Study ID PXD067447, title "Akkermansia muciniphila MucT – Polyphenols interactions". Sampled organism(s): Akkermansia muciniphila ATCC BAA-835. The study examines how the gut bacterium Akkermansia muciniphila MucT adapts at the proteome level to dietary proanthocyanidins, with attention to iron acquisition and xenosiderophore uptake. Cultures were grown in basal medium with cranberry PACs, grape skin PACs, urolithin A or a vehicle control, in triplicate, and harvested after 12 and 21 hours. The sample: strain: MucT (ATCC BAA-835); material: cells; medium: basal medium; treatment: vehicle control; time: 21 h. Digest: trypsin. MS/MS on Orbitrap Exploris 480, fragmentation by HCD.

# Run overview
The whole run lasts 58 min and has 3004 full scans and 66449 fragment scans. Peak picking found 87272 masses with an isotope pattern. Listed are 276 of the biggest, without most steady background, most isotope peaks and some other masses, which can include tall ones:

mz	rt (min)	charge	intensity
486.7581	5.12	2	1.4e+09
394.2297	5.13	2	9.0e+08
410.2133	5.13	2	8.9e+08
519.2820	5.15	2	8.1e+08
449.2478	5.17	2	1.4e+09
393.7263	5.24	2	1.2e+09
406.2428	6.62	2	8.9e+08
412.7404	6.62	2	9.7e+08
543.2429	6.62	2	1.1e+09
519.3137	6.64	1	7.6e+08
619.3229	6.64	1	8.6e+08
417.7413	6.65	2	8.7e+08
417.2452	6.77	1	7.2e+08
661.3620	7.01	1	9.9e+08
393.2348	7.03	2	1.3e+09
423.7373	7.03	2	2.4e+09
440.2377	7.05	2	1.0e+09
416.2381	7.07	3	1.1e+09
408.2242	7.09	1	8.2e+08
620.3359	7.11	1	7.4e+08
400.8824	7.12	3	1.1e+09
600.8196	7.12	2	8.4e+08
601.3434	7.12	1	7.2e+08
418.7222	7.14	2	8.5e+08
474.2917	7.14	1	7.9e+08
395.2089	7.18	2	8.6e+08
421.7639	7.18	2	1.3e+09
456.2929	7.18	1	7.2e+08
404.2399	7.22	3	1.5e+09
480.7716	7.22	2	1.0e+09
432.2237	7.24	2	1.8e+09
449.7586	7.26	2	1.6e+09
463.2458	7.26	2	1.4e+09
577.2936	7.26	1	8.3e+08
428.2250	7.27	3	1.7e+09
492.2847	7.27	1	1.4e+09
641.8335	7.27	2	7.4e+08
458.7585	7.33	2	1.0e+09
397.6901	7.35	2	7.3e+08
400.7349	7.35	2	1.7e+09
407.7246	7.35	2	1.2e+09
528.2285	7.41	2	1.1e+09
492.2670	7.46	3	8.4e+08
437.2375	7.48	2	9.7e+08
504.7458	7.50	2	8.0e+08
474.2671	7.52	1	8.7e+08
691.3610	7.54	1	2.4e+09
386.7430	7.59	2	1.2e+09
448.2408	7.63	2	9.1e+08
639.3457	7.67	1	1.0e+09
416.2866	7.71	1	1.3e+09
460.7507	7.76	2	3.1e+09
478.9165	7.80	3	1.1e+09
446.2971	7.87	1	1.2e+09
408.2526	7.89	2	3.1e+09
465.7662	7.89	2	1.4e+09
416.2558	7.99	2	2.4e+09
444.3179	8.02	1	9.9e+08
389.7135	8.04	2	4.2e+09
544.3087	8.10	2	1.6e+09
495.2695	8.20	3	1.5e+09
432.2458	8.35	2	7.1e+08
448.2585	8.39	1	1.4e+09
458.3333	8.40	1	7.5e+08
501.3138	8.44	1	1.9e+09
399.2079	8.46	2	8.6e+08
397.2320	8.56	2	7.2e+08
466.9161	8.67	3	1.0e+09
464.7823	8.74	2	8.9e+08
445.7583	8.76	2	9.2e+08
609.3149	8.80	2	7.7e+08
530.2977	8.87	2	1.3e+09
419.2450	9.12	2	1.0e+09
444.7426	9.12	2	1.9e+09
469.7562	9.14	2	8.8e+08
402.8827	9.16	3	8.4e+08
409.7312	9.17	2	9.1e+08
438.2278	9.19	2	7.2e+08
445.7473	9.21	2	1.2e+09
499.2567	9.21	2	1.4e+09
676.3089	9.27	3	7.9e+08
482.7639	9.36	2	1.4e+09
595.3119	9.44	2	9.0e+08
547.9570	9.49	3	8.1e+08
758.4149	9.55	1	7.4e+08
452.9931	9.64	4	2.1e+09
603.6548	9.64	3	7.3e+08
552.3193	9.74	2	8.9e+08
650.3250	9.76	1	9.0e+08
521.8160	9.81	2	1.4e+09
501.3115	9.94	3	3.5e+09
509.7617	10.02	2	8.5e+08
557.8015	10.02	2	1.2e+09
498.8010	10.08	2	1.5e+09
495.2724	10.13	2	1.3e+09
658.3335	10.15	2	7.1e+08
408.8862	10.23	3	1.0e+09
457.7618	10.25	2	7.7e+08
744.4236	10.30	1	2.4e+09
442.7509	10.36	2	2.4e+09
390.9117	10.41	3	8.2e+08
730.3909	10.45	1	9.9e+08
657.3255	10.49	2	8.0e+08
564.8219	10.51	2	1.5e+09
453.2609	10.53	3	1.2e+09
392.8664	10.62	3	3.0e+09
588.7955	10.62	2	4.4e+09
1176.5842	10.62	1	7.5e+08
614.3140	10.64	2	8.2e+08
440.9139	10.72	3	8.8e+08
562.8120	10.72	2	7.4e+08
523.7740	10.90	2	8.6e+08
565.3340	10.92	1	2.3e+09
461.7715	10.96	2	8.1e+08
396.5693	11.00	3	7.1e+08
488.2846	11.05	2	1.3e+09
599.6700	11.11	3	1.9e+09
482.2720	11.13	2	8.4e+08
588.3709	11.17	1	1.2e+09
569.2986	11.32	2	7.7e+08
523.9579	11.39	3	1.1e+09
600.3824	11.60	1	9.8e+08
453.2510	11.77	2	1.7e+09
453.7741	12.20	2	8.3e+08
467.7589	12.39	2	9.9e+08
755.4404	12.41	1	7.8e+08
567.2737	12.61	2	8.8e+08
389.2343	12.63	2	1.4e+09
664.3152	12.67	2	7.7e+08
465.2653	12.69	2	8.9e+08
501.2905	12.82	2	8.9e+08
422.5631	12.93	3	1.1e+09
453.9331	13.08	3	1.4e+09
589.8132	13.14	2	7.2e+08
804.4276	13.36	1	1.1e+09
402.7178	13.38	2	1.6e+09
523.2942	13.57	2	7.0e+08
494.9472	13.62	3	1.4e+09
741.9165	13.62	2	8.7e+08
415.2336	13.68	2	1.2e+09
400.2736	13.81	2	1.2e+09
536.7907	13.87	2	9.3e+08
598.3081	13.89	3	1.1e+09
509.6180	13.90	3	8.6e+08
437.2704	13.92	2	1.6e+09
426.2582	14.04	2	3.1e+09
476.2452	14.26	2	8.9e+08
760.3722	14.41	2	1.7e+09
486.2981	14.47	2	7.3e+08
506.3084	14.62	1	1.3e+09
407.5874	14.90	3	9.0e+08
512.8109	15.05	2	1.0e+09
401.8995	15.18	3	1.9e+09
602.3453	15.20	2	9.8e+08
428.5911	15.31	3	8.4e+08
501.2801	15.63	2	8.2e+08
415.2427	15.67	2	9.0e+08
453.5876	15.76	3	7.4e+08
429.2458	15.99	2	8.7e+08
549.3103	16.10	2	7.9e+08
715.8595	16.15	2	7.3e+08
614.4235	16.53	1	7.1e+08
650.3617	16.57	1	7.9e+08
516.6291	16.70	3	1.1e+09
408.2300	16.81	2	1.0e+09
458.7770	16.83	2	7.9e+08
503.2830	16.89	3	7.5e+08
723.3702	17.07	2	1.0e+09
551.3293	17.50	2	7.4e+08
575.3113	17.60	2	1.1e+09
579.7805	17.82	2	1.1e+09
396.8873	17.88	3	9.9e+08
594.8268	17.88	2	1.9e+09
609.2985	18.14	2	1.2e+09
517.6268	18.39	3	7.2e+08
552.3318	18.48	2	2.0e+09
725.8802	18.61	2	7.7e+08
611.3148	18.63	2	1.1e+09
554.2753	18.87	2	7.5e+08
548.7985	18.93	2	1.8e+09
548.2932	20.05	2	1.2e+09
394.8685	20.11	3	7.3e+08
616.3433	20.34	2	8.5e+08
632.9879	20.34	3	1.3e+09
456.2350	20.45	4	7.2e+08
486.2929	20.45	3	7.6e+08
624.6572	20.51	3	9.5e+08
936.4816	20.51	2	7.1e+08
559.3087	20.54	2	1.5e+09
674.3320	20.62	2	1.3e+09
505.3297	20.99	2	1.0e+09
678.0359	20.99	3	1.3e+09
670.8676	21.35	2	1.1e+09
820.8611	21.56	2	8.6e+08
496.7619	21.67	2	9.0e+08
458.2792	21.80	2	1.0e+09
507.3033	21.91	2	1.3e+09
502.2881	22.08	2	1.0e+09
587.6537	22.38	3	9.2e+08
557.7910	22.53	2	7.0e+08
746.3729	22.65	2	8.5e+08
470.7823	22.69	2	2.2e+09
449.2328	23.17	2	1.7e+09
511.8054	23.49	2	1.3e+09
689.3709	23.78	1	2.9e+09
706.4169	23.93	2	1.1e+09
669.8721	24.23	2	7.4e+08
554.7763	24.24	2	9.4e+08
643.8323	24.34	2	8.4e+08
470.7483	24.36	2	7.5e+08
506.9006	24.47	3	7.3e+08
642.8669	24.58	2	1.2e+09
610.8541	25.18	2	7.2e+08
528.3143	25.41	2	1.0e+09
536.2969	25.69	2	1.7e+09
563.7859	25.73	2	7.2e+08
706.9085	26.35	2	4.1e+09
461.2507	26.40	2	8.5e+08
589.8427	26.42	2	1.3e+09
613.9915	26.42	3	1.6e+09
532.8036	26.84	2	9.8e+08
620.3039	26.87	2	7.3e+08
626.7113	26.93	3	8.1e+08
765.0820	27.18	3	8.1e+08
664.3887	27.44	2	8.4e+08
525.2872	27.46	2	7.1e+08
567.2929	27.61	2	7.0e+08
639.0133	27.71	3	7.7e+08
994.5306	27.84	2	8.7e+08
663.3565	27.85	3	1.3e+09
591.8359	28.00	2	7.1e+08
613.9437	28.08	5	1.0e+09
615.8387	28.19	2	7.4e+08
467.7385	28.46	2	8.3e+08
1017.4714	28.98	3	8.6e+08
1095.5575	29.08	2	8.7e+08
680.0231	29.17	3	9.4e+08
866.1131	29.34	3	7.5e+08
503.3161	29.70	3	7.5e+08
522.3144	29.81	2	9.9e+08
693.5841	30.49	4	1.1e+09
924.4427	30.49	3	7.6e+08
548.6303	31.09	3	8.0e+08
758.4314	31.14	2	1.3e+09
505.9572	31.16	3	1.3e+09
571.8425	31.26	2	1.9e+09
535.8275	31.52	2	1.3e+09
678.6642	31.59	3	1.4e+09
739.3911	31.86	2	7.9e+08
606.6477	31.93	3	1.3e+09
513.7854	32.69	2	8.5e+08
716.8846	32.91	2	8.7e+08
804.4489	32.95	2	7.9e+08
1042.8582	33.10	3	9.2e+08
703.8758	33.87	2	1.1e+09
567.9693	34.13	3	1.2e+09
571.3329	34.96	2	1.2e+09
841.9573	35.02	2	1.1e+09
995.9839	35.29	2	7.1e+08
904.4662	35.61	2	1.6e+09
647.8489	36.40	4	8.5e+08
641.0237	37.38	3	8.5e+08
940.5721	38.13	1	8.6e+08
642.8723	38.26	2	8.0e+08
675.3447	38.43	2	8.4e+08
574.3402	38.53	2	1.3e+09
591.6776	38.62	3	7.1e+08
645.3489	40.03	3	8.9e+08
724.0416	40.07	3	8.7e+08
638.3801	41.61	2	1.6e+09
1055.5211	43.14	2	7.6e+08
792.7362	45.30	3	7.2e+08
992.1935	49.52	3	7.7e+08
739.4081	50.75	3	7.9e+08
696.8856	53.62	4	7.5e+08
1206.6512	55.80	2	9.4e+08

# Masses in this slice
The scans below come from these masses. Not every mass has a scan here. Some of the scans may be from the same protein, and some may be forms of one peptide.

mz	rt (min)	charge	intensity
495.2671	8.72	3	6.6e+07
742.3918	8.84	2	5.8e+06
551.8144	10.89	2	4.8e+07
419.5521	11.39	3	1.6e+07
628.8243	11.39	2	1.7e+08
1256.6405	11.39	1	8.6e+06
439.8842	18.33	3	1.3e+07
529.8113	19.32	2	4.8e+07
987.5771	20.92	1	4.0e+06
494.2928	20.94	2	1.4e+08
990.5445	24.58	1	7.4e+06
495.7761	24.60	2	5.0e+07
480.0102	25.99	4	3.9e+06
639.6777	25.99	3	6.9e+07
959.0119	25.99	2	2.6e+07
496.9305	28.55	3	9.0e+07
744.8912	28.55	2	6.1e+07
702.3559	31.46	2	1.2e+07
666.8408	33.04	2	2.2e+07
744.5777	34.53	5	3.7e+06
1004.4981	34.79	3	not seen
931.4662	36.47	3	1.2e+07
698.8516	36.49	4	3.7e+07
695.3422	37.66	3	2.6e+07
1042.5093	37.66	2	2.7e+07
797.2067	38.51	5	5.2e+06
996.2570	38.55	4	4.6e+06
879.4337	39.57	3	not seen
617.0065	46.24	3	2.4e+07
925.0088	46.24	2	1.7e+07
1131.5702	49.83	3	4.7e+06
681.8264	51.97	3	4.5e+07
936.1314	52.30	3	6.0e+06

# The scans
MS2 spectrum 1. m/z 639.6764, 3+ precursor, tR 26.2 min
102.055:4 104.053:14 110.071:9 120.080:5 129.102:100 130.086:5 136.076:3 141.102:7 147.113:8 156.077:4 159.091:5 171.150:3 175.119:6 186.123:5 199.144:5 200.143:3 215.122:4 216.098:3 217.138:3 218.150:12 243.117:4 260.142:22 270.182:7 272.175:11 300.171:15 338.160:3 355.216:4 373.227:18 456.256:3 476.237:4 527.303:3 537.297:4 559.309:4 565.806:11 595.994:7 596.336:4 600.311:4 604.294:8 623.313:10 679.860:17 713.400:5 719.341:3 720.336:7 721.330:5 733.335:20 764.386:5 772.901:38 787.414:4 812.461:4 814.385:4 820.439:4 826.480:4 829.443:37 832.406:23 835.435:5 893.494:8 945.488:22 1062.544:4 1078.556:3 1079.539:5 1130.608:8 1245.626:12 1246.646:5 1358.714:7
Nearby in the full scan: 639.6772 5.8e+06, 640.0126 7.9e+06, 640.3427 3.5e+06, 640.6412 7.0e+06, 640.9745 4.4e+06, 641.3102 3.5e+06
Assignment: MKIWLDGKLVEQEEAK
Estimated confidence: 99%
Competing matches: none found
Protein: Branched-chain-amino-acid aminotransferase (ilvE, B2UQ25)
Annotated peaks: 147.113 y1, 218.150 y2, 476.237 y4, 604.294 y5, 733.335 y6, 832.406 y7, 945.488 y8, 537.297 y9²⁺, 1130.608 y10, 565.806 y10²⁺, 1245.626 y11, 1358.714 y12, 679.860 y12²⁺, 772.901 y13²⁺, 829.443 y14²⁺, 893.494 y15²⁺, 595.994 y15³⁺, 260.142 b2, 373.227 b3, 559.309 b4, 787.414 b6, 129.102 y1-H2O, 130.086 y1-NH3, 764.386 y13-NH3²⁺, 820.439 y14-H2O²⁺, 243.117 b2-NH3, 355.216 b3-H2O, 186.123 internal-GK, 272.175 internal-IW-CO, 300.171 internal-IW, 102.055 immonium E, 104.053 immonium M, 159.091 immonium W

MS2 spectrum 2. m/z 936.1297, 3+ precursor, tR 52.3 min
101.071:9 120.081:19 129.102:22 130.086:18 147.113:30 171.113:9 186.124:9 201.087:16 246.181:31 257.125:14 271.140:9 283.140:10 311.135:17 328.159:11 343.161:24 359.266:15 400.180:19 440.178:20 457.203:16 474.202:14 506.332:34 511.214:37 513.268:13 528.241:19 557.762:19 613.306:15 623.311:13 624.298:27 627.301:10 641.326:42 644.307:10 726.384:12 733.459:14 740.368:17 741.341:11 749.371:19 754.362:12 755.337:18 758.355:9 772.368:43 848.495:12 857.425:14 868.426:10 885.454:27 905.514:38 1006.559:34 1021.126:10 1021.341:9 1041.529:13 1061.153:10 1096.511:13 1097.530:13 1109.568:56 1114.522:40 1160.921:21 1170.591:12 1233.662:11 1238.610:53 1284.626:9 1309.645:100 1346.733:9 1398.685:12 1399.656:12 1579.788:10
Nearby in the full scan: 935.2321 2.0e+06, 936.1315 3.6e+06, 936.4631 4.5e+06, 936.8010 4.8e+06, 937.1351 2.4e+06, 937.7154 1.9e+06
Assignment: QGAAEALMLNDLGNVAECTGDNIFIVK
Estimated confidence: 99%
Competing matches: none found
Protein: Branched-chain-amino-acid aminotransferase (ilvE, B2UQ25)
Annotated peaks: 147.113 y1, 246.181 y2, 359.266 y3, 506.332 y4, 733.459 y6, 848.495 y7, 905.514 y8, 1006.559 y9, 1109.568 y10, 1238.610 y11, 1309.645 y12, 1579.788 y15, 257.125 b3, 328.159 b4, 457.203 b5, 528.241 b6, 641.326 b7, 772.368 b8, 885.454 b9, 1114.522 b11, 1284.626 b13, 129.102 y1-H2O, 130.086 y1-NH3, 311.135 b4-NH3, 440.178 b5-NH3, 511.214 b6-NH3, 623.311 b7-H2O, 624.298 b7-NH3, 754.362 b8-H2O, 755.337 b8-NH3, 868.426 b9-NH3, 1096.511 b11-H2O, 101.071 a1, 171.113 internal-LG, 201.087 internal-AE, 271.140 internal-GNV, 343.161 internal-LND, 400.180 internal-NDLG, 474.202 internal-MLND, 120.081 immonium F

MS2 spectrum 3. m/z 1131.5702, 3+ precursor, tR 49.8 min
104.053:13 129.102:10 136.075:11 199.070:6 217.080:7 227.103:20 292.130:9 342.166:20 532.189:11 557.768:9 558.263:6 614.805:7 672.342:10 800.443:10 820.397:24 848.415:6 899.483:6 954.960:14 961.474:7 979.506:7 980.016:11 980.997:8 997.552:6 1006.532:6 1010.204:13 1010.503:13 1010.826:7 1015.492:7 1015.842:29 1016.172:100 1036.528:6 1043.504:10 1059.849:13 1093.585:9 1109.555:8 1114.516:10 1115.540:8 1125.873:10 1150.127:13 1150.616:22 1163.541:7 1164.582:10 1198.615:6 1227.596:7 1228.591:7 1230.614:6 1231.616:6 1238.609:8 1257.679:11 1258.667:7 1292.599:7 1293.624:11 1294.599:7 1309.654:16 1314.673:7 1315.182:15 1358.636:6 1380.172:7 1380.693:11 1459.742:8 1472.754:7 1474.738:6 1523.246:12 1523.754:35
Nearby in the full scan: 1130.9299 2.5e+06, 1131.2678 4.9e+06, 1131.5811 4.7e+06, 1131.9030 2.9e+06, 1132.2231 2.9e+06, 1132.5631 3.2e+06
Against scan 2, the neutral mass is about 586.32 Da heavier. The peaks in common include scan 2's y10, y11 and y12. Shifted by that mass: scan 2's b5 to 1043.504 (b10 here).
Assignment: MEAVRQGAAEALMLNDLGNVAECTGDNIFIVK
Estimated confidence: 90%
Competing matches: none found
Protein: Branched-chain-amino-acid aminotransferase (ilvE, B2UQ25)
Annotated peaks: 1109.555 y10, 1238.609 y11, 1309.654 y12, 961.474 y18²⁺, 1043.504 b10, 1114.516 b11, 557.768 b11²⁺, 1227.596 b12, 1358.636 b13, 129.102 y1-H2O, 1292.599 y12-NH3, 1231.616 y23-NH3²⁺, 1472.754 y28-H2O²⁺, 1015.492 a10, 1125.873 p-NH3³⁺, 104.053 immonium M, 1228.591 b12 isotope

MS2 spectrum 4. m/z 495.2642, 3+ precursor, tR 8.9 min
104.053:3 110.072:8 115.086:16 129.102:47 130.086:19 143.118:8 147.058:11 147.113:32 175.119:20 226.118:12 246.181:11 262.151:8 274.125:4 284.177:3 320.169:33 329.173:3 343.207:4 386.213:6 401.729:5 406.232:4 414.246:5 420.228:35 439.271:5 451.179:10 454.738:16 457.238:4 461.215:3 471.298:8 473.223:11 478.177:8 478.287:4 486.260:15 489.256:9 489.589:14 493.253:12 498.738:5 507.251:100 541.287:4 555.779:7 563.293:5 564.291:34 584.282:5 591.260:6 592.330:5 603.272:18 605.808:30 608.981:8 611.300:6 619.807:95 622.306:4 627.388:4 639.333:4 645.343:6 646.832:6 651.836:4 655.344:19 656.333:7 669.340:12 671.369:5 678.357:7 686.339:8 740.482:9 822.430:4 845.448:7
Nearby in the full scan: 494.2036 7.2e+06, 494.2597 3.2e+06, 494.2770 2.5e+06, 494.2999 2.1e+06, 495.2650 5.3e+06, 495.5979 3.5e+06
Assignment: RNRPDTVC(+71.04)PQVK
Estimated confidence: 90%
Competing matches: none found
Protein: Branched-chain-amino-acid aminotransferase (ilvE, B2UQ25)
Annotated peaks: 147.113 y1, 246.181 y2, 645.343 y5, 845.448 y7, 639.333 b5, 320.169 b5²⁺, 420.228 b7²⁺, 507.251 b8²⁺, 555.779 b9²⁺, 619.807 b10²⁺, 669.340 b11²⁺, 129.102 y1-H2O, 130.086 y1-NH3, 655.344 y11-H2O²⁺, 622.306 b5-NH3, 498.738 b8-NH3²⁺, 489.256 p-H2O³⁺, 489.589 p-NH3³⁺, 226.118 internal-PQ

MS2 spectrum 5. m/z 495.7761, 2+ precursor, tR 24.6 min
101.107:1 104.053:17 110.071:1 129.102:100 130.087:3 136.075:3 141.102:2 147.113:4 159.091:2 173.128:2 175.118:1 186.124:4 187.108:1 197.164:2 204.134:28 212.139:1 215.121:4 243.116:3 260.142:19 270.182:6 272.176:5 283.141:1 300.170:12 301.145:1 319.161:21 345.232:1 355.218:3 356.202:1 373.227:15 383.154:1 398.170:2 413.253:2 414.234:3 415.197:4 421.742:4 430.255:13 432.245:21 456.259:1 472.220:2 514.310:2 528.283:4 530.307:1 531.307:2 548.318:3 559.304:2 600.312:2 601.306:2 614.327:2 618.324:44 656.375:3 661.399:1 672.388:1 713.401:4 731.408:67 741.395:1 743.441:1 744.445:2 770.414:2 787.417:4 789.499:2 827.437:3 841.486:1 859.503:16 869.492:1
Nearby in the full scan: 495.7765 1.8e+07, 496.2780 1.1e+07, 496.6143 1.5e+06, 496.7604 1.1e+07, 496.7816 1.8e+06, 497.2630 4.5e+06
Relative to scan 1, the neutral mass is about 926.47 Da lighter. The peaks in common include scan 1's b2, b3, b4, b6 and y1. Moved by the same mass, divided by the ion's charge: scan 1's y10 to 204.134 (y2 here), y11 to 319.161 (y3 here), y12 to 432.245 (y4 here), y15²⁺ to 430.255 (y7²⁺ here).
Assignment: MKIWLDGK
Estimated confidence: 99%
Competing matches: none found
Protein: Branched-chain-amino-acid aminotransferase (ilvE, B2UQ25)
Annotated peaks: 147.113 y1, 204.134 y2, 319.161 y3, 432.245 y4, 618.324 y5, 731.408 y6, 859.503 y7, 430.255 y7²⁺, 260.142 b2, 373.227 b3, 559.304 b4, 672.388 b5, 787.417 b6, 129.102 y1-H2O, 130.087 y1-NH3, 186.124 y2-H2O, 187.108 y2-NH3, 414.234 y4-H2O, 600.312 y5-H2O, 713.401 y6-H2O, 841.486 y7-H2O, 421.742 y7-NH3²⁺, 243.116 b2-NH3, 355.218 b3-H2O, 356.202 b3-NH3, 345.232 a3, 531.307 a4, 272.176 internal-IW-CO, 300.170 internal-IW, 413.253 internal-IWL, 415.197 internal-WLD, 472.220 internal-WLDG, 528.283 internal-IWLD, 101.107 immonium K, 104.053 immonium M, 159.091 immonium W

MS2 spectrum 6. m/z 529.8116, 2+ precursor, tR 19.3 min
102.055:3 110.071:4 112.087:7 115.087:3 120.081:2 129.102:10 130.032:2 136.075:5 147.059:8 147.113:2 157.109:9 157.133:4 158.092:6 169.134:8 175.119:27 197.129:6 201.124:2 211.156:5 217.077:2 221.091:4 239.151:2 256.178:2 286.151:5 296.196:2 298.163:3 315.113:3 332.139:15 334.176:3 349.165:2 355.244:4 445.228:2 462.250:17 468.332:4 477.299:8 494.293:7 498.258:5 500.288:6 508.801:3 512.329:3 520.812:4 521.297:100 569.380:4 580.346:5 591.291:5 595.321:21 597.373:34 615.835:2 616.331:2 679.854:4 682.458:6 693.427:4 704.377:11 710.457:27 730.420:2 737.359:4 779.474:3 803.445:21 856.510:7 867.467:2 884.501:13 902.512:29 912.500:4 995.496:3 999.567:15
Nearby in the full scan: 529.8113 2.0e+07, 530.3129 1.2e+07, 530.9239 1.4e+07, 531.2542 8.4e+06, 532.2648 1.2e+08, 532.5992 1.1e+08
Assignment: RVVLEIC(+71.04)R
Estimated confidence: 90%
Competing matches: none found
Protein: Branched-chain-amino-acid aminotransferase (ilvE, B2UQ25)
Annotated peaks: 175.119 y1, 349.165 y2, 462.250 y3, 591.291 y4, 704.377 y5, 803.445 y6, 902.512 y7, 256.178 b2, 355.244 b3, 468.332 b4, 597.373 b5, 710.457 b6, 884.501 b7, 157.109 y1-H2O, 158.092 y1-NH3, 332.139 y2-NH3, 445.228 y3-NH3, 239.151 b2-NH3, 580.346 b5-NH3, 693.427 b6-NH3, 569.380 a5, 682.458 a6, 856.510 a7, 521.297 p-NH3²⁺, 102.055 immonium E, 112.087 immonium R-NH3

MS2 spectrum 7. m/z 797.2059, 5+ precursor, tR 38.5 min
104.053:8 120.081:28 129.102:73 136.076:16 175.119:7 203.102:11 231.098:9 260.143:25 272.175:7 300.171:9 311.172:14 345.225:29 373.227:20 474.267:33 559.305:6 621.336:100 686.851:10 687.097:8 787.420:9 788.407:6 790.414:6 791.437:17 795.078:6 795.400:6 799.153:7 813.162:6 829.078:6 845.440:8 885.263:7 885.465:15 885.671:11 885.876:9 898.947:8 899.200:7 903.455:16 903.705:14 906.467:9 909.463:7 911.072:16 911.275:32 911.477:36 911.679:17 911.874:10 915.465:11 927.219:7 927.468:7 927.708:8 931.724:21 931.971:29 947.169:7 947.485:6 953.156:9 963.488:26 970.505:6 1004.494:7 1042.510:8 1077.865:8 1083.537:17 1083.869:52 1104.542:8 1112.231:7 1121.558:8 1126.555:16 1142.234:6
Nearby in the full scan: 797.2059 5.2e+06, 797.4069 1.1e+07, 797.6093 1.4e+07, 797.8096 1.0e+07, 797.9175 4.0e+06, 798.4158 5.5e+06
Compared with scan 1, the neutral mass is about 2064.99 Da heavier. Recurring here: that scan's b2, b3, b4 and b6.
Assignment: MKIWLDGKLVEQEEAKTSVFDHGTLYGDGIFEGIR
Estimated confidence: 90%
Competing matches: none found
Protein: Branched-chain-amino-acid aminotransferase (ilvE, B2UQ25)
Annotated peaks: 175.119 y1, 345.225 y3, 474.267 y4, 621.336 y5, 311.172 y5²⁺, 791.437 y7, 906.467 y8, 963.488 y9, 1126.555 y10, 1042.510 y19²⁺, 260.143 b2, 373.227 b3, 559.305 b4, 787.420 b6, 1083.537 b29³⁺, 272.175 internal-IW-CO, 300.171 internal-IW, 104.053 immonium M, 120.081 immonium F, 136.076 immonium Y, 1083.869 b29³⁺ isotope

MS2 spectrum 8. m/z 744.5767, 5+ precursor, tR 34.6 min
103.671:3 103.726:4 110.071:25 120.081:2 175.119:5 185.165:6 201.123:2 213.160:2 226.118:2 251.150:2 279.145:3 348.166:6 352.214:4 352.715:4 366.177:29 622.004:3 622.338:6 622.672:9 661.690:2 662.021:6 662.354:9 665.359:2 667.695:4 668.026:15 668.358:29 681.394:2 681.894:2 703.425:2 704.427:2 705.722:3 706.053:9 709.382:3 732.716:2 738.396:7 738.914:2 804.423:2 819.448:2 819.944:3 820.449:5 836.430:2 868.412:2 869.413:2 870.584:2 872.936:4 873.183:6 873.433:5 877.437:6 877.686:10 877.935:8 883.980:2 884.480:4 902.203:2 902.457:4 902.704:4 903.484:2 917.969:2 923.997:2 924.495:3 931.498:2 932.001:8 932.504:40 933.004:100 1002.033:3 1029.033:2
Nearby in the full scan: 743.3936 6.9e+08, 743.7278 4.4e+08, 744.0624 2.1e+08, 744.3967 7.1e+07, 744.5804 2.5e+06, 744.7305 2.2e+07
Assignment: LVEQEEAKTSVFDHGTLYGDGIFEGIRFYNKR
Estimated confidence: 60%
Competing matches: another sequence or form, 40%
Protein: Branched-chain-amino-acid aminotransferase (ilvE, B2UQ25), if the peptide is right
Annotated peaks: 175.119 y1, 665.359 y10²⁺, 836.430 y14²⁺, 917.969 y15²⁺, 213.160 b2, 877.437 b16-H2O²⁺, 185.165 a2, 110.071 immonium H, 120.081 immonium F, 877.935 b16-H2O²⁺ isotope

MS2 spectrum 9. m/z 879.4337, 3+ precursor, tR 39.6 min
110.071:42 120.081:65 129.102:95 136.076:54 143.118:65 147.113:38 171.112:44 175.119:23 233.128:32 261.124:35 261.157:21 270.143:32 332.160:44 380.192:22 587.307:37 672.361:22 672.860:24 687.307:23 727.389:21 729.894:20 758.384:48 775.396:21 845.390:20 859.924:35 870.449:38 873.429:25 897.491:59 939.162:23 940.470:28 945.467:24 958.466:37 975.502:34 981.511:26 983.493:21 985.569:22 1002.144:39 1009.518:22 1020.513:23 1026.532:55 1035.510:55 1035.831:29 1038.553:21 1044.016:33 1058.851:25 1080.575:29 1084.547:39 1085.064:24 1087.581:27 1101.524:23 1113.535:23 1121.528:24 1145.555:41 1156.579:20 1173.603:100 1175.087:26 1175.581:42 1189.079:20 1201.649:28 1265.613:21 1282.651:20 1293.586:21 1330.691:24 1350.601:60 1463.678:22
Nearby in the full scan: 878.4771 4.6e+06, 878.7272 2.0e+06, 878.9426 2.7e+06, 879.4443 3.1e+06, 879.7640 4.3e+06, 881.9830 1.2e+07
Assignment: TSVFDHGTLYGDGIFEGIRFYNK
Estimated confidence: 99%
Competing matches: none found
Protein: Branched-chain-amino-acid aminotransferase (ilvE, B2UQ25)
Annotated peaks: 147.113 y1, 261.157 y2, 727.389 y5, 897.491 y7, 1026.532 y8, 1173.603 y9, 587.307 y9²⁺, 672.361 y11²⁺, 758.384 y13²⁺, 975.502 y17²⁺, 1044.016 y18²⁺, 1101.524 y19²⁺, 1175.087 y20²⁺, 687.307 b6, 845.390 b8, 958.466 b9, 1121.528 b10, 1293.586 b12, 1350.601 b13, 1463.678 b14, 129.102 y1-H2O, 1009.518 y8-NH3, 1156.579 y9-NH3, 1035.510 y18-NH3²⁺, 270.143 b3-H2O, 940.470 b9-H2O, 873.429 p-H2O³⁺, 143.118 internal-GI-CO, 171.112 internal-GI, 110.071 immonium H, 120.081 immonium F, 136.076 immonium Y, 672.860 y11²⁺ isotope, 1175.581 y20²⁺ isotope

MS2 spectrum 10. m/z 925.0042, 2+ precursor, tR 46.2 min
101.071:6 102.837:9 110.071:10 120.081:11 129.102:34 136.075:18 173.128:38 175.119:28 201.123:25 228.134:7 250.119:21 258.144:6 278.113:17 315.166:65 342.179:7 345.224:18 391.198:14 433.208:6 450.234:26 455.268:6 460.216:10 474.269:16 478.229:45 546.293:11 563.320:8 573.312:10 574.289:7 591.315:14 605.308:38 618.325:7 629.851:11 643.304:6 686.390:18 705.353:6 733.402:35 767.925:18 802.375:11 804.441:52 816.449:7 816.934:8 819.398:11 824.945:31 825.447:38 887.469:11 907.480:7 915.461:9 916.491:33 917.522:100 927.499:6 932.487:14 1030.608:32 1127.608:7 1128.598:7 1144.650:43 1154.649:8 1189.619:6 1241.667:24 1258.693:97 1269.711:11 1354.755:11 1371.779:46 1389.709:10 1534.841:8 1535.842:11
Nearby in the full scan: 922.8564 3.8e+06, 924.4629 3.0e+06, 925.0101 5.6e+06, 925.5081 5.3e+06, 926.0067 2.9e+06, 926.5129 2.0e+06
Assignment: SLNYLNNILAKMEAVR
Estimated confidence: 99%
Competing matches: none found
Protein: Branched-chain-amino-acid aminotransferase (ilvE, B2UQ25)
Annotated peaks: 175.119 y1, 345.224 y3, 474.269 y4, 605.308 y5, 733.402 y6, 804.441 y7, 917.522 y8, 1030.608 y9, 1144.650 y10, 1258.693 y11, 629.851 y11²⁺, 1371.779 y12, 686.390 y12²⁺, 1534.841 y13, 767.925 y13²⁺, 824.945 y14²⁺, 201.123 b2, 315.166 b3, 478.229 b4, 591.315 b5, 705.353 b6, 819.398 b7, 932.487 b8, 1241.667 y11-NH3, 1354.755 y12-NH3, 460.216 b4-H2O, 574.289 b5-NH3, 802.375 b7-NH3, 915.461 b8-NH3, 173.128 a2, 450.234 a4, 563.320 a5, 916.491 p-NH3²⁺, 228.134 internal-LN, 250.119 internal-NY-CO, 278.113 internal-NY, 342.179 internal-LNN, 391.198 internal-LNY, 136.075 immonium Y, 825.447 y14²⁺ isotope, 1535.842 y13 isotope

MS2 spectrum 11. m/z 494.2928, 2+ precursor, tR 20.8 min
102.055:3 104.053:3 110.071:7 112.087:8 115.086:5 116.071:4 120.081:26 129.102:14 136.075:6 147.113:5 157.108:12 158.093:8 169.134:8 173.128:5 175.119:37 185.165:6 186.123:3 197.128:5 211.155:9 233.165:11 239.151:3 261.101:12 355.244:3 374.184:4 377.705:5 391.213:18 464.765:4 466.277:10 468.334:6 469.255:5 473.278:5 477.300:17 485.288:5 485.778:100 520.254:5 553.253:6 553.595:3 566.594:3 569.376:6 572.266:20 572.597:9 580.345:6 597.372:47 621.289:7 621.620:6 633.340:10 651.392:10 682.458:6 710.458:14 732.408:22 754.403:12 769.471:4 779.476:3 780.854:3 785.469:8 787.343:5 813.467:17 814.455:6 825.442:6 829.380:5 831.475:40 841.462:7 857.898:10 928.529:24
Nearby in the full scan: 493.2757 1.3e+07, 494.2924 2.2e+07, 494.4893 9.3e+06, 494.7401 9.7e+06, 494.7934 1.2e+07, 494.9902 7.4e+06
Relative to scan 6, this peptide measures about 71.04 Da lighter. Recurring here: scan 6's b3, b4, b5, b6 and y1. Moved by the same mass: scan 6's b7 to 813.467, y3 to 391.213, y4 to 520.254, y5 to 633.340, y6 to 732.408.
Assignment: RVVLEICR
Estimated confidence: 99%
Competing matches: none found
Protein: Branched-chain-amino-acid aminotransferase (ilvE, B2UQ25)
Annotated peaks: 175.119 y1, 391.213 y3, 520.254 y4, 633.340 y5, 732.408 y6, 831.475 y7, 355.244 b3, 468.334 b4, 597.372 b5, 710.458 b6, 813.467 b7, 157.108 y1-H2O, 158.093 y1-NH3, 261.101 y2-NH3, 374.184 y3-NH3, 814.455 y7-NH3, 239.151 b2-NH3, 580.345 b5-NH3, 569.376 a5, 682.458 a6, 785.469 a7, 485.288 p-H2O²⁺, 485.778 p-NH3²⁺, 102.055 immonium E, 112.087 immonium R-NH3
Likely co-fragmented peptide: IFGPTRDMECACGKYKR (4+, m/z 494.49): 466.277 y3, 651.392 y5, 754.403 y6, 825.442 y7

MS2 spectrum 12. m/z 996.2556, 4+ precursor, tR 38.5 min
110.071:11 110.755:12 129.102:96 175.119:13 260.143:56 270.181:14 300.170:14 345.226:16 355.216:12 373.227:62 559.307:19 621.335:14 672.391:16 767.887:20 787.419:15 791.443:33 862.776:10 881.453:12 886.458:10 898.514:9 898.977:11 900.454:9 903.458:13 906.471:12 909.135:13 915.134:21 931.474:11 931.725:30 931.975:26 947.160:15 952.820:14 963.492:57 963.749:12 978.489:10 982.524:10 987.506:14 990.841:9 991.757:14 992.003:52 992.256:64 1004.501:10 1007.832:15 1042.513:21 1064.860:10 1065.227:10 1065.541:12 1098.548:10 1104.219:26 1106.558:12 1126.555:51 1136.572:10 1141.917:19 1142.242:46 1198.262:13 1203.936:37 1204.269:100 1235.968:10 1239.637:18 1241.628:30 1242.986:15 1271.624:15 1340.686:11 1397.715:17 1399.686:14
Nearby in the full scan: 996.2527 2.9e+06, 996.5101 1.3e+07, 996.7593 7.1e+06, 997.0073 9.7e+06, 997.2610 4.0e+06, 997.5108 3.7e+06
The same neutral mass as scan 7, at another charge and at about the same time. Recurring here: that scan's y1, y3, y5, y7, y8, y9, y10 and y19²⁺.
Assignment: MKIWLDGKLVEQEEAKTSVFDHGTLYGDGIFEGIR
Estimated confidence: 99%
Competing matches: none found
Protein: Branched-chain-amino-acid aminotransferase (ilvE, B2UQ25)
Annotated peaks: 175.119 y1, 345.226 y3, 621.335 y5, 791.443 y7, 906.471 y8, 963.492 y9, 1126.555 y10, 1239.637 y11, 1340.686 y12, 1397.715 y13, 767.887 y14²⁺, 1042.513 y19²⁺, 1106.558 y20²⁺, 1399.686 y25²⁺, 1104.219 y30³⁺, 1141.917 y31³⁺, 1203.936 y32³⁺, 1241.628 y33³⁺, 931.474 y33⁴⁺, 260.143 b2, 373.227 b3, 559.307 b4, 672.391 b5, 787.419 b6, 881.453 b23³⁺, 915.134 b24³⁺, 952.820 b25³⁺, 355.216 b3-H2O, 991.757 p-H2O⁴⁺, 300.170 internal-IW, 110.071 immonium H, 931.725 y33⁴⁺ isotope, 931.975 y33⁴⁺ 2nd isotope, 992.003 p-H2O⁴⁺ isotope, 992.256 p-H2O⁴⁺ 2nd isotope, 1142.242 y31³⁺ isotope, 1204.269 y32³⁺ isotope

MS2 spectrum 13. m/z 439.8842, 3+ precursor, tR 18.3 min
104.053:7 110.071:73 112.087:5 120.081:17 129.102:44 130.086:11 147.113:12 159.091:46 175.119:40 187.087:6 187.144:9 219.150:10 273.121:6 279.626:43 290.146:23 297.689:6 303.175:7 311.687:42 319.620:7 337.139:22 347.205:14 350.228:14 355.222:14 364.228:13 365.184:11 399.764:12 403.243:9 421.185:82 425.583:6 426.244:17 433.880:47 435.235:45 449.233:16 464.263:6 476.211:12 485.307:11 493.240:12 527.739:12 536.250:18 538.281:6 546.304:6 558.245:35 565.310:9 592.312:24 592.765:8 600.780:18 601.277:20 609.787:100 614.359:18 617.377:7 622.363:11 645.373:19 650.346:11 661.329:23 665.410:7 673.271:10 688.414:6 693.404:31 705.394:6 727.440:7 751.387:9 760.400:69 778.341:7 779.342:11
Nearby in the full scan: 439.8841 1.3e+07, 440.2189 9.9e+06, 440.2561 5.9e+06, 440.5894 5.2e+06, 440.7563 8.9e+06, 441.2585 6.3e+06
Assignment: VFRLEDHMDR
Estimated confidence: 99%
Competing matches: none found
Protein: Branched-chain-amino-acid aminotransferase (ilvE, B2UQ25)
Annotated peaks: 175.119 y1, 290.146 y2, 421.185 y3, 558.245 y4, 279.626 y4²⁺, 673.271 y5, 337.139 y5²⁺, 536.250 y8²⁺, 609.787 y9²⁺, 403.243 b3, 645.373 b5, 760.400 b6, 449.233 b7²⁺, 273.121 y2-NH3, 527.739 y8-NH3²⁺, 600.780 y9-H2O²⁺, 601.277 y9-NH3²⁺, 219.150 a2, 617.377 a5, 433.880 p-H2O³⁺, 546.304 internal-FRLE, 104.053 immonium M, 110.071 immonium H, 112.087 immonium R-NH3, 120.081 immonium F
Likely co-fragmented peptide: TLRDKLVQSMK (3+, m/z 440.26): 147.113 y1, 365.184 y3, 493.240 y4, 592.312 y5, 614.359 b5, 705.394 y6

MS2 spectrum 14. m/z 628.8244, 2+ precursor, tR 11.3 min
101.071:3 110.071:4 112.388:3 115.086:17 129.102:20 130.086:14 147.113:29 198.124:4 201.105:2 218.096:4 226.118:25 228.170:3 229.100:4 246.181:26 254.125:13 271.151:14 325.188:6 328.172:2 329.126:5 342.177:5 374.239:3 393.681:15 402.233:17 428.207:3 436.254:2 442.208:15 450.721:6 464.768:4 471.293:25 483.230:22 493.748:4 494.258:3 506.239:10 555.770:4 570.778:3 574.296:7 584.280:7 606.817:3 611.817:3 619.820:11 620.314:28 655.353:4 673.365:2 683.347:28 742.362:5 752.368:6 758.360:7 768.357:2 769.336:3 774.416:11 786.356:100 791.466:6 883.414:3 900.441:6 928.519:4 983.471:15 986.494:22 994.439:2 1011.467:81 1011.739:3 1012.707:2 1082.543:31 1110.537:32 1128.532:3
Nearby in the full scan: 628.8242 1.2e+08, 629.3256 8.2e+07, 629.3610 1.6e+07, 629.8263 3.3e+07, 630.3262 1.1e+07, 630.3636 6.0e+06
Relative to scan 4, the neutral mass is about 227.14 Da lighter. Recurring here: scan 4's y1 and y2. Shifted by that mass, divided by the ion's charge: that scan's b8²⁺ to 393.681 (b7²⁺ here), b9²⁺ to 442.208 (b8²⁺ here), b10²⁺ to 506.239 (b9²⁺ here), b11²⁺ to 555.770 (b10²⁺ here).
Assignment: NRPDTVCPQVK
Estimated confidence: 99%
Competing matches: none found
Protein: Branched-chain-amino-acid aminotransferase (ilvE, B2UQ25)
Annotated peaks: 147.113 y1, 246.181 y2, 374.239 y3, 471.293 y4, 574.296 y5, 673.365 y6, 774.416 y7, 986.494 y9, 493.748 y9²⁺, 271.151 b2, 483.230 b4, 584.280 b5, 683.347 b6, 342.177 b6²⁺, 786.356 b7, 393.681 b7²⁺, 883.414 b8, 442.208 b8²⁺, 1011.467 b9, 506.239 b9²⁺, 1110.537 b10, 555.770 b10²⁺, 129.102 y1-H2O, 130.086 y1-NH3, 228.170 y2-H2O, 254.125 b2-NH3, 769.336 b7-NH3, 994.439 b9-NH3, 655.353 a6, 758.360 a7, 983.471 a9, 1082.543 a10, 619.820 p-H2O²⁺, 620.314 p-NH3²⁺, 198.124 internal-PQ-CO, 226.118 internal-PQ, 325.188 internal-PQV, 329.126 internal-CPQ, 101.071 immonium Q

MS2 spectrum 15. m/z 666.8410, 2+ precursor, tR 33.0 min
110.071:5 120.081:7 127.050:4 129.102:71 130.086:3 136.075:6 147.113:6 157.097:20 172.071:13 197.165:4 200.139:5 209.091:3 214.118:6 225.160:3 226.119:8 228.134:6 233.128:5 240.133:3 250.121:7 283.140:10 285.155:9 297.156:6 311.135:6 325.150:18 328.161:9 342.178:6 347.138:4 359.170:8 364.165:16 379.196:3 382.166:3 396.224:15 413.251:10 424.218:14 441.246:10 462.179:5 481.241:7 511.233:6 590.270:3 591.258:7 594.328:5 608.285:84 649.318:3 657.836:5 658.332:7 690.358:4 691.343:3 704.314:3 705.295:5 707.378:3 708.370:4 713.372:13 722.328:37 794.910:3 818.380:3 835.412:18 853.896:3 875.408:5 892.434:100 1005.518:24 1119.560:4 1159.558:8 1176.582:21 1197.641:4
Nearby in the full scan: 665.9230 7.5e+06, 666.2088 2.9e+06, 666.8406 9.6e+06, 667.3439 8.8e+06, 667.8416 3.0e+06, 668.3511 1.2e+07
Assignment: GVGNLGLNPFNCK
Estimated confidence: 99%
Competing matches: none found
Protein: Branched-chain-amino-acid aminotransferase (ilvE, B2UQ25)
Annotated peaks: 147.113 y1, 250.121 y2, 364.165 y3, 511.233 y4, 608.285 y5, 722.328 y6, 835.412 y7, 892.434 y8, 1005.518 y9, 1119.560 y10, 1176.582 y11, 157.097 b2, 214.118 b3, 328.161 b4, 441.246 b5, 130.086 y1-NH3, 347.138 y3-NH3, 591.258 y5-NH3, 705.295 y6-NH3, 818.380 y7-NH3, 875.408 y8-NH3, 1159.558 y11-NH3, 311.135 b4-NH3, 424.218 b5-NH3, 481.241 b6-NH3, 594.328 b7-NH3, 707.378 b8-H2O, 708.370 b8-NH3, 129.102 a2, 413.251 a5, 657.836 p-H2O²⁺, 658.332 p-NH3²⁺, 172.071 internal-GN, 200.139 internal-NL-CO, 228.134 internal-NL, 285.155 internal-GNL, 342.178 internal-GNLG, 359.170 internal-NPF, 462.179 internal-PFNC, 120.081 immonium F

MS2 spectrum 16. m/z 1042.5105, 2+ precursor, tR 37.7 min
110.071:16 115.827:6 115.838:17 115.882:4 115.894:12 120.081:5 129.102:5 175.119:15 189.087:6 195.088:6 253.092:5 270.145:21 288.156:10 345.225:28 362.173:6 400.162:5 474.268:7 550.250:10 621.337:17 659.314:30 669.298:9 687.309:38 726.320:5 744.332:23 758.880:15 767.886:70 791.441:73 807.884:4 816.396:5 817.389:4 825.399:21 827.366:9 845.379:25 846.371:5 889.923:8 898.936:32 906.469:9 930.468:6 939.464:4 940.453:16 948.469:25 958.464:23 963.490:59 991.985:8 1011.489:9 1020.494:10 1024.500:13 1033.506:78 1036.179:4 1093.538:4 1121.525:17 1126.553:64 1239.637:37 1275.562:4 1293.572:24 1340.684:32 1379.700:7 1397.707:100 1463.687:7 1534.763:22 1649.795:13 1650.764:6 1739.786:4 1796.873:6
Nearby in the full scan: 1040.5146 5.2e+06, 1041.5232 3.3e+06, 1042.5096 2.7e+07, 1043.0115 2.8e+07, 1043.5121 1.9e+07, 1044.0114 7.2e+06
Against scan 9, the neutral mass is about 552.27 Da lighter. Shared peaks include that scan's b6, b8, b9, b10, b12 and b14. Shifted by that mass, divided by the ion's charge: scan 9's y5 to 175.119 (y1 here), y7 to 345.225 (y3 here), y8 to 474.268 (y4 here), y9 to 621.337 (y5 here), y18²⁺ to 767.886 (y14²⁺ here).
Assignment: TSVFDHGTLYGDGIFEGIR
Estimated confidence: 99%
Competing matches: none found
Protein: Branched-chain-amino-acid aminotransferase (ilvE, B2UQ25)
Annotated peaks: 175.119 y1, 345.225 y3, 474.268 y4, 621.337 y5, 791.441 y7, 906.469 y8, 963.490 y9, 1126.553 y10, 1239.637 y11, 1340.684 y12, 1397.707 y13, 1534.763 y14, 767.886 y14²⁺, 1649.795 y15, 825.399 y15²⁺, 1796.873 y16, 898.936 y16²⁺, 948.469 y17²⁺, 991.985 y18²⁺, 189.087 b2, 288.156 b3, 550.250 b5, 687.309 b6, 744.332 b7, 845.379 b8, 958.464 b9, 1121.525 b10, 1293.572 b12, 1463.687 b14, 1739.786 b16, 1379.700 y13-H2O, 758.880 y14-H2O²⁺, 816.396 y15-H2O²⁺, 889.923 y16-H2O²⁺, 939.464 y17-H2O²⁺, 270.145 b3-H2O, 669.298 b6-H2O, 726.320 b7-H2O, 827.366 b8-H2O, 940.453 b9-H2O, 1275.562 b12-H2O, 659.314 a6, 817.389 a8, 930.468 a9, 1093.538 a10, 1033.506 p-H2O²⁺, 195.088 internal-HG, 253.092 internal-DH, 362.173 internal-VFD, 400.162 internal-FDH, 110.071 immonium H, 120.081 immonium F

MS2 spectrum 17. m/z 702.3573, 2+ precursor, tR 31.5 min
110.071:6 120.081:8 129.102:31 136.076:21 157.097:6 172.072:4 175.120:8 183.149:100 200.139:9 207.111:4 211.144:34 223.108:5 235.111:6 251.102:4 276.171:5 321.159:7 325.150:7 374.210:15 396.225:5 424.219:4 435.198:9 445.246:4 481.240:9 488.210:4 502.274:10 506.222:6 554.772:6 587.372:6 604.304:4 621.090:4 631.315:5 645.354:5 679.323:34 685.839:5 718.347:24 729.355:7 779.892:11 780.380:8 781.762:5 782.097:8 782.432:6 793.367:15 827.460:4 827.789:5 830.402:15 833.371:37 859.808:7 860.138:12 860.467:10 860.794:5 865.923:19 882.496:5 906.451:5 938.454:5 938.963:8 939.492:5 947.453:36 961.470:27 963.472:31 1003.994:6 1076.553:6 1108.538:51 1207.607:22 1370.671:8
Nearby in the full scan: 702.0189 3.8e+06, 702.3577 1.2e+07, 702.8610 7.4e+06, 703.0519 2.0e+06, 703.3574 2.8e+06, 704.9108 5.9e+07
Compared with scan 15, this peptide measures about 71.03 Da heavier. Recurring here: scan 15's b2. Moved by the same mass: scan 15's y2 to 321.159, y3 to 435.198, y5 to 679.323, y6 to 793.367, y7 to 906.451.
Assignment: GVGNLGLNPFNC(+71.04)K
Estimated confidence: 75%
Competing matches: another sequence or form, 25%
Protein: Branched-chain-amino-acid aminotransferase (ilvE, B2UQ25), if the peptide is right
Annotated peaks: 321.159 y2, 435.198 y3, 679.323 y5, 793.367 y6, 906.451 y7, 963.472 y8, 1076.553 y9, 157.097 b2, 424.219 b5-NH3, 481.240 b6-NH3, 129.102 a2, 120.081 immonium F

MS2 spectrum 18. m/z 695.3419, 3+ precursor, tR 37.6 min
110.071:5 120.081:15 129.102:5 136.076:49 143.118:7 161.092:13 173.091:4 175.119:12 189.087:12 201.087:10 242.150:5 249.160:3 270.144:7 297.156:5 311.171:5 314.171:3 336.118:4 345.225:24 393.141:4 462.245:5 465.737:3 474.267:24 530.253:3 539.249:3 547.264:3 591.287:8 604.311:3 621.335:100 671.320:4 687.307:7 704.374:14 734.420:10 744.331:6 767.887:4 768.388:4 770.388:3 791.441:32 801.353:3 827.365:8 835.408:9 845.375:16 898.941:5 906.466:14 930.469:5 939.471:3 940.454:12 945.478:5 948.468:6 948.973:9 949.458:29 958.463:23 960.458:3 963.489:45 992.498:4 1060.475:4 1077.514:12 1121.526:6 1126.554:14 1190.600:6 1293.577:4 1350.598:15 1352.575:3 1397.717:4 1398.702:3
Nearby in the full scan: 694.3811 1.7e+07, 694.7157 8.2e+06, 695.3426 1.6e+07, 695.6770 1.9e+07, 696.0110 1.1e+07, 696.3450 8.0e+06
Same neutral mass as scan 16, at another charge and at about the same time. Shared peaks include that scan's y7, y8, y9, y10, y13, y14²⁺, y16²⁺ and y17²⁺.
Assignment: TSVFDHGTLYGDGIFEGIR
Estimated confidence: 99%
Competing matches: none found
Protein: Branched-chain-amino-acid aminotransferase (ilvE, B2UQ25)
Annotated peaks: 175.119 y1, 345.225 y3, 474.267 y4, 621.335 y5, 311.171 y5²⁺, 734.420 y6, 791.441 y7, 906.466 y8, 963.489 y9, 1126.554 y10, 1397.717 y13, 767.887 y14²⁺, 898.941 y16²⁺, 948.468 y17²⁺, 189.087 b2, 687.307 b6, 744.331 b7, 845.375 b8, 958.463 b9, 1121.526 b10, 1293.577 b12, 1350.598 b13, 604.311 y5-NH3, 945.478 y9-H2O, 939.471 y17-H2O²⁺, 270.144 b3-H2O, 827.365 b8-H2O, 940.454 b9-H2O, 161.092 a2, 930.469 a9, 336.118 internal-YGD, 393.141 internal-YGDG, 110.071 immonium H, 120.081 immonium F, 136.076 immonium Y, 768.388 y14²⁺ isotope, 948.973 y17²⁺ isotope
Likely co-fragmented peptide: AELQNMLETWR (2+, m/z 695.85): 201.087 b2, 314.171 b3, 462.245 y3, 591.287 y4, 704.374 y5, 835.408 y6, 949.458 y7, 1077.514 y8, 1190.600 y9

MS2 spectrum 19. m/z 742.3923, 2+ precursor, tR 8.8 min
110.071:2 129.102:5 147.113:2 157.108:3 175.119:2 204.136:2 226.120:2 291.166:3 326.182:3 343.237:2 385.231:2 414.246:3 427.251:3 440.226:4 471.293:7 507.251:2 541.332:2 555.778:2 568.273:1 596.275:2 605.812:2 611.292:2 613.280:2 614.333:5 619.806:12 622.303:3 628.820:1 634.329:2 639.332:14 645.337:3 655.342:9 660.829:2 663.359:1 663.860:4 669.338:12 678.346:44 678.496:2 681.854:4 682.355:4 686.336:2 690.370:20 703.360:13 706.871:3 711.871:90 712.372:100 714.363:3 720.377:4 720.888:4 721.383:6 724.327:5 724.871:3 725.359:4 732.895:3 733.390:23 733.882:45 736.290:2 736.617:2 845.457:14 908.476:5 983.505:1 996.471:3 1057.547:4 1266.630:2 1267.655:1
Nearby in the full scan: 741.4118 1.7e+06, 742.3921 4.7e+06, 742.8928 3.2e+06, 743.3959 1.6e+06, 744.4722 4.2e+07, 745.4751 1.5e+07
The same neutral mass as scan 4, in a different charge state and at about the same time. Shared peaks include that scan's b5, b8²⁺, b9²⁺, b10²⁺, b11²⁺, y1, y5 and y7.
Assignment: RNRPDTVC(+71.04)PQVK
Estimated confidence: 90%
Competing matches: none found
Protein: Branched-chain-amino-acid aminotransferase (ilvE, B2UQ25)
Annotated peaks: 147.113 y1, 471.293 y4, 645.337 y5, 845.457 y7, 1057.547 y9, 427.251 b3, 639.332 b5, 507.251 b8²⁺, 555.778 b9²⁺, 619.806 b10²⁺, 669.338 b11²⁺, 129.102 y1-H2O, 655.342 y11-H2O²⁺, 622.303 b5-NH3, 996.471 b8-NH3, 611.292 b10-NH3²⁺, 660.829 b11-NH3²⁺, 733.390 p-H2O²⁺, 733.882 p-NH3²⁺

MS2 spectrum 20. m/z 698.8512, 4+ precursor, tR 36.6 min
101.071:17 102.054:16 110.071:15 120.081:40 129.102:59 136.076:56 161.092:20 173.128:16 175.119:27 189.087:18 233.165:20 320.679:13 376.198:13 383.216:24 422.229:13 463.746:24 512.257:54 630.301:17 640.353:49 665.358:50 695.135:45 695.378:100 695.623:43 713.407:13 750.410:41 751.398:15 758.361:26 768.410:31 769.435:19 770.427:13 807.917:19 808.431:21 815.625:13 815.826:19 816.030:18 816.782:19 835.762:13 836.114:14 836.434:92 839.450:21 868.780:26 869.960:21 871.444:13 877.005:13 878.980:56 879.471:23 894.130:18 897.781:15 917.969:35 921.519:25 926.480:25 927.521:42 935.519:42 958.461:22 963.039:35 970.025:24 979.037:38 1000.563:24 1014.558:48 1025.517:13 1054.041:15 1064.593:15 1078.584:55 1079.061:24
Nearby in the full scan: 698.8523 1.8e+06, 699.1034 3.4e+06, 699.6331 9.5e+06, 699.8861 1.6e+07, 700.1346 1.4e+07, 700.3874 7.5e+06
Compared with scan 9, the neutral mass is about 156.10 Da heavier. The peaks in common include that scan's b9. Moved by the same mass, divided by the ion's charge: scan 9's y9²⁺ to 665.358 (y10²⁺ here), y11²⁺ to 750.410 (y12²⁺ here), y13²⁺ to 836.434 (y14²⁺ here).
Assignment: TSVFDHGTLYGDGIFEGIRFYNKR
Estimated confidence: 90%
Competing matches: none found
Protein: Branched-chain-amino-acid aminotransferase (ilvE, B2UQ25)
Annotated peaks: 175.119 y1, 665.358 y10²⁺, 750.410 y12²⁺, 807.917 y13²⁺, 836.434 y14²⁺, 917.969 y15²⁺, 868.780 y22³⁺, 897.781 y23³⁺, 189.087 b2, 958.461 b9, 161.092 a2, 102.054 immonium E, 110.071 immonium H, 120.081 immonium F, 136.076 immonium Y

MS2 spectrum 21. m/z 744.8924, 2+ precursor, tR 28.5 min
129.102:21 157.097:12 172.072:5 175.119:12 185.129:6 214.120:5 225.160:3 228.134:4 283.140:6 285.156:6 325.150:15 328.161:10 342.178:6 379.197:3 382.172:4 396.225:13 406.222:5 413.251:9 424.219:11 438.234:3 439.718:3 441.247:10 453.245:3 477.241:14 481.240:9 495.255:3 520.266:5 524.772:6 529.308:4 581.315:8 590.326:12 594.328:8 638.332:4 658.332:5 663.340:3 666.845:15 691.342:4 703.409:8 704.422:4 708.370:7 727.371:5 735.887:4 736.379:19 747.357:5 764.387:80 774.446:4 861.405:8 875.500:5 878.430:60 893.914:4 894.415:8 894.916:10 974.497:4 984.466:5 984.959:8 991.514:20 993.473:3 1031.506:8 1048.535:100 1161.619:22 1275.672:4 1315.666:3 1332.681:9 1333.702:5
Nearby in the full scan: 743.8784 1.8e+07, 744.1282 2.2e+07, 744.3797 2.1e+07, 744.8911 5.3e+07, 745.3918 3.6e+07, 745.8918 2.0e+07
Relative to scan 15, the neutral mass is about 156.10 Da heavier. Recurring here: scan 15's b2, b3, b4 and b5. Moved by the same mass: that scan's y2 to 406.222 (y3 here), y3 to 520.266 (y4 here), y5 to 764.387 (y6 here), y6 to 878.430 (y7 here), y7 to 991.514 (y8 here).
Assignment: GVGNLGLNPFNCKR
Estimated confidence: 99%
Competing matches: none found
Protein: Branched-chain-amino-acid aminotransferase (ilvE, B2UQ25)
Annotated peaks: 175.119 y1, 406.222 y3, 520.266 y4, 764.387 y6, 878.430 y7, 439.718 y7²⁺, 991.514 y8, 1048.535 y9, 524.772 y9²⁺, 1161.619 y10, 581.315 y10²⁺, 1275.672 y11, 638.332 y11²⁺, 1332.681 y12, 666.845 y12²⁺, 157.097 b2, 214.120 b3, 328.161 b4, 441.247 b5, 747.357 y6-NH3, 861.405 y7-NH3, 1031.506 y9-NH3, 1315.666 y12-NH3, 658.332 y12-NH3²⁺, 424.219 b5-NH3, 481.240 b6-NH3, 594.328 b7-NH3, 708.370 b8-NH3, 129.102 a2, 413.251 a5, 735.887 p-H2O²⁺, 736.379 p-NH3²⁺, 172.072 internal-GN, 228.134 internal-NL, 285.156 internal-GNL, 342.178 internal-GNLG
Likely co-fragmented peptide: LAAFGSTHHPSHTPETDPTLTALISSGAR (4+, m/z 743.88): 185.129 b2, 477.241 y5, 590.326 y6, 703.409 y7, 774.446 y8

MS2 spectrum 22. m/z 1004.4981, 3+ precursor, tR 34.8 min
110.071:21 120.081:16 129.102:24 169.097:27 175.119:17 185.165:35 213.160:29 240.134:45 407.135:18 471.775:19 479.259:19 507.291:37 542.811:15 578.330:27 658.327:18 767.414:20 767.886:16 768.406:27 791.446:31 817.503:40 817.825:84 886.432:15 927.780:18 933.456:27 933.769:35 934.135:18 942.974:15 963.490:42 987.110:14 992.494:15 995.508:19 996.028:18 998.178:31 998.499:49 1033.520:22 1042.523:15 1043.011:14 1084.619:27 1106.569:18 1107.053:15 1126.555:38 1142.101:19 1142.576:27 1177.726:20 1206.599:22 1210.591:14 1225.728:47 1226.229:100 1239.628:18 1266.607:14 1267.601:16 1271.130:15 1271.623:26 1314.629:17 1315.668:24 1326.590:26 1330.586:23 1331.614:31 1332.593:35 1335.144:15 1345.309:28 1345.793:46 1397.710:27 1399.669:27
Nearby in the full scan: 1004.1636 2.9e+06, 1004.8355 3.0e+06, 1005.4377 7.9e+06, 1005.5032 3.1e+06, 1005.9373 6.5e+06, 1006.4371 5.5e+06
Assignment: LVEQEEAKTSVFDHGTLYGDGIFEGIR via the M+1 peak
Estimated confidence: 99%
Competing matches: none found
Protein: Branched-chain-amino-acid aminotransferase (ilvE, B2UQ25)
Annotated peaks: 175.119 y1, 791.446 y7, 963.490 y9, 1126.555 y10, 1239.628 y11, 1397.710 y13, 767.886 y14²⁺, 1042.523 y19²⁺, 1106.569 y20²⁺, 1206.599 y22²⁺, 1271.130 y23²⁺, 1335.144 y24²⁺, 1399.669 y25²⁺, 933.456 y25³⁺, 213.160 b2, 886.432 b16²⁺, 942.974 b17²⁺, 1033.520 y19-H2O²⁺, 185.165 a2, 998.178 p-H2O³⁺, 998.499 p-NH3³⁺, 110.071 immonium H, 120.081 immonium F, 1271.623 y23²⁺ isotope

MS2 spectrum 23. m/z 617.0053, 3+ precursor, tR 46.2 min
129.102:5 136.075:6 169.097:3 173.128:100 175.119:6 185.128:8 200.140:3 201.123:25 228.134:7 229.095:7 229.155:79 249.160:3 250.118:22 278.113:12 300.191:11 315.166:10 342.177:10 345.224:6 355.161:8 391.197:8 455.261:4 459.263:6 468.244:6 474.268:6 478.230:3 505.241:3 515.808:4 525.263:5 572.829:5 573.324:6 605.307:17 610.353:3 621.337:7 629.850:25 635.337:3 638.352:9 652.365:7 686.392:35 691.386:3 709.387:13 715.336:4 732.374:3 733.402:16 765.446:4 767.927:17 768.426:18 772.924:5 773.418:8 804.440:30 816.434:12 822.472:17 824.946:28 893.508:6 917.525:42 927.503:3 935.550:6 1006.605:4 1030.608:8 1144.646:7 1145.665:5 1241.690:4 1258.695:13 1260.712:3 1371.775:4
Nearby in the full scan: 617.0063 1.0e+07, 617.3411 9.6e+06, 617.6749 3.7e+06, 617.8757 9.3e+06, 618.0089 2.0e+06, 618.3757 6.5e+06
The same neutral mass as scan 10, at another charge and at about the same time. Shared peaks include scan 10's y9, y10, y11, y11²⁺, y12, y12²⁺, y13²⁺ and y14²⁺.
Assignment: SLNYLNNILAKMEAVR
Estimated confidence: 99%
Competing matches: none found
Protein: Branched-chain-amino-acid aminotransferase (ilvE, B2UQ25)
Annotated peaks: 175.119 y1, 345.224 y3, 474.268 y4, 605.307 y5, 733.402 y6, 804.440 y7, 917.525 y8, 459.263 y8²⁺, 1030.608 y9, 515.808 y9²⁺, 1144.646 y10, 572.829 y10²⁺, 1258.695 y11, 629.850 y11²⁺, 1371.775 y12, 686.392 y12²⁺, 767.927 y13²⁺, 824.946 y14²⁺, 201.123 b2, 315.166 b3, 478.230 b4, 621.337 y11-NH3²⁺, 816.434 y14-NH3²⁺, 173.128 a2, 200.140 internal-AK, 228.134 internal-LN, 229.095 internal-NN, 250.118 internal-NY-CO, 278.113 internal-NY, 342.177 internal-LNN, 391.197 internal-LNY, 455.261 internal-LNNI, 505.241 internal-NYLN, 136.075 immonium Y, 768.426 y13²⁺ isotope
Likely co-fragmented peptide: IALPEQLGIAPL (2+, m/z 617.88): 185.128 b2, 229.155 y2, 300.191 y3, 652.365 b6, 765.446 b7, 822.472 b8, 935.550 b9

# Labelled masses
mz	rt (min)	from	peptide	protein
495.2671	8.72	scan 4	RNRPDTVC(+71.04)PQVK	ilvE
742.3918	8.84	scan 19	RNRPDTVC(+71.04)PQVK	ilvE
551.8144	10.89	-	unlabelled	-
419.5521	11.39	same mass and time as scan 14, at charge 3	NRPDTVCPQVK	ilvE
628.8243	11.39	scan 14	NRPDTVCPQVK	ilvE
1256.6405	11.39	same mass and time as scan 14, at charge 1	NRPDTVCPQVK	ilvE
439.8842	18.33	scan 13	VFRLEDHMDR	ilvE
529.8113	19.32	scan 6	RVVLEIC(+71.04)R	ilvE
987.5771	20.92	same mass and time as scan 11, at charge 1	RVVLEICR	ilvE
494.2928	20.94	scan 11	RVVLEICR	ilvE
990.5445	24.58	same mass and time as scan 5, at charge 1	MKIWLDGK	ilvE
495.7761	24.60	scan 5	MKIWLDGK	ilvE
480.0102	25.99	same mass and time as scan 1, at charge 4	MKIWLDGKLVEQEEAK	ilvE
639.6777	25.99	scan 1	MKIWLDGKLVEQEEAK	ilvE
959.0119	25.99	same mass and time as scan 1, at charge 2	MKIWLDGKLVEQEEAK	ilvE
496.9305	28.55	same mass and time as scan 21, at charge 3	GVGNLGLNPFNCKR	ilvE
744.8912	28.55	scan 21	GVGNLGLNPFNCKR	ilvE
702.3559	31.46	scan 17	GVGNLGLNPFNC(+71.04)K (uncertain)	ilvE, if the peptide is right
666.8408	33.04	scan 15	GVGNLGLNPFNCK	ilvE
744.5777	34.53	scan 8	LVEQEEAKTSVFDHGTLYGDGIFEGIRFYNKR (uncertain)	ilvE, if the peptide is right
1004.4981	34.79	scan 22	LVEQEEAKTSVFDHGTLYGDGIFEGIR via the M+1 peak	ilvE
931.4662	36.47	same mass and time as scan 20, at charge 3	TSVFDHGTLYGDGIFEGIRFYNKR	ilvE
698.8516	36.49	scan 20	TSVFDHGTLYGDGIFEGIRFYNKR	ilvE
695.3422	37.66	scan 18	TSVFDHGTLYGDGIFEGIR	ilvE
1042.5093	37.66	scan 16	TSVFDHGTLYGDGIFEGIR	ilvE
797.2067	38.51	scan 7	MKIWLDGKLVEQEEAKTSVFDHGTLYGDGIFEGIR	ilvE
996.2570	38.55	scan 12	MKIWLDGKLVEQEEAKTSVFDHGTLYGDGIFEGIR	ilvE
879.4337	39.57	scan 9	TSVFDHGTLYGDGIFEGIRFYNK	ilvE
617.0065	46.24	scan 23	SLNYLNNILAKMEAVR	ilvE
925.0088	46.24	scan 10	SLNYLNNILAKMEAVR	ilvE
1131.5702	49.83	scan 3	MEAVRQGAAEALMLNDLGNVAECTGDNIFIVK	ilvE
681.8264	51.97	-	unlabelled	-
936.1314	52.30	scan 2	QGAAEALMLNDLGNVAECTGDNIFIVK	ilvE

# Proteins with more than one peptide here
- Scans 1, 2, 3, 4, 5, 6, 7, 9, 10, 11, 12, 13, 14, 15, 16, 18, 19, 20, 21, 22 and 23: 16 peptides of Branched-chain-amino-acid aminotransferase (ilvE, B2UQ25). These scans cover residues 1-50, 94-107, 138-192 and 212-219 of its 288 residues. Scans 8 and 17 may belong here too.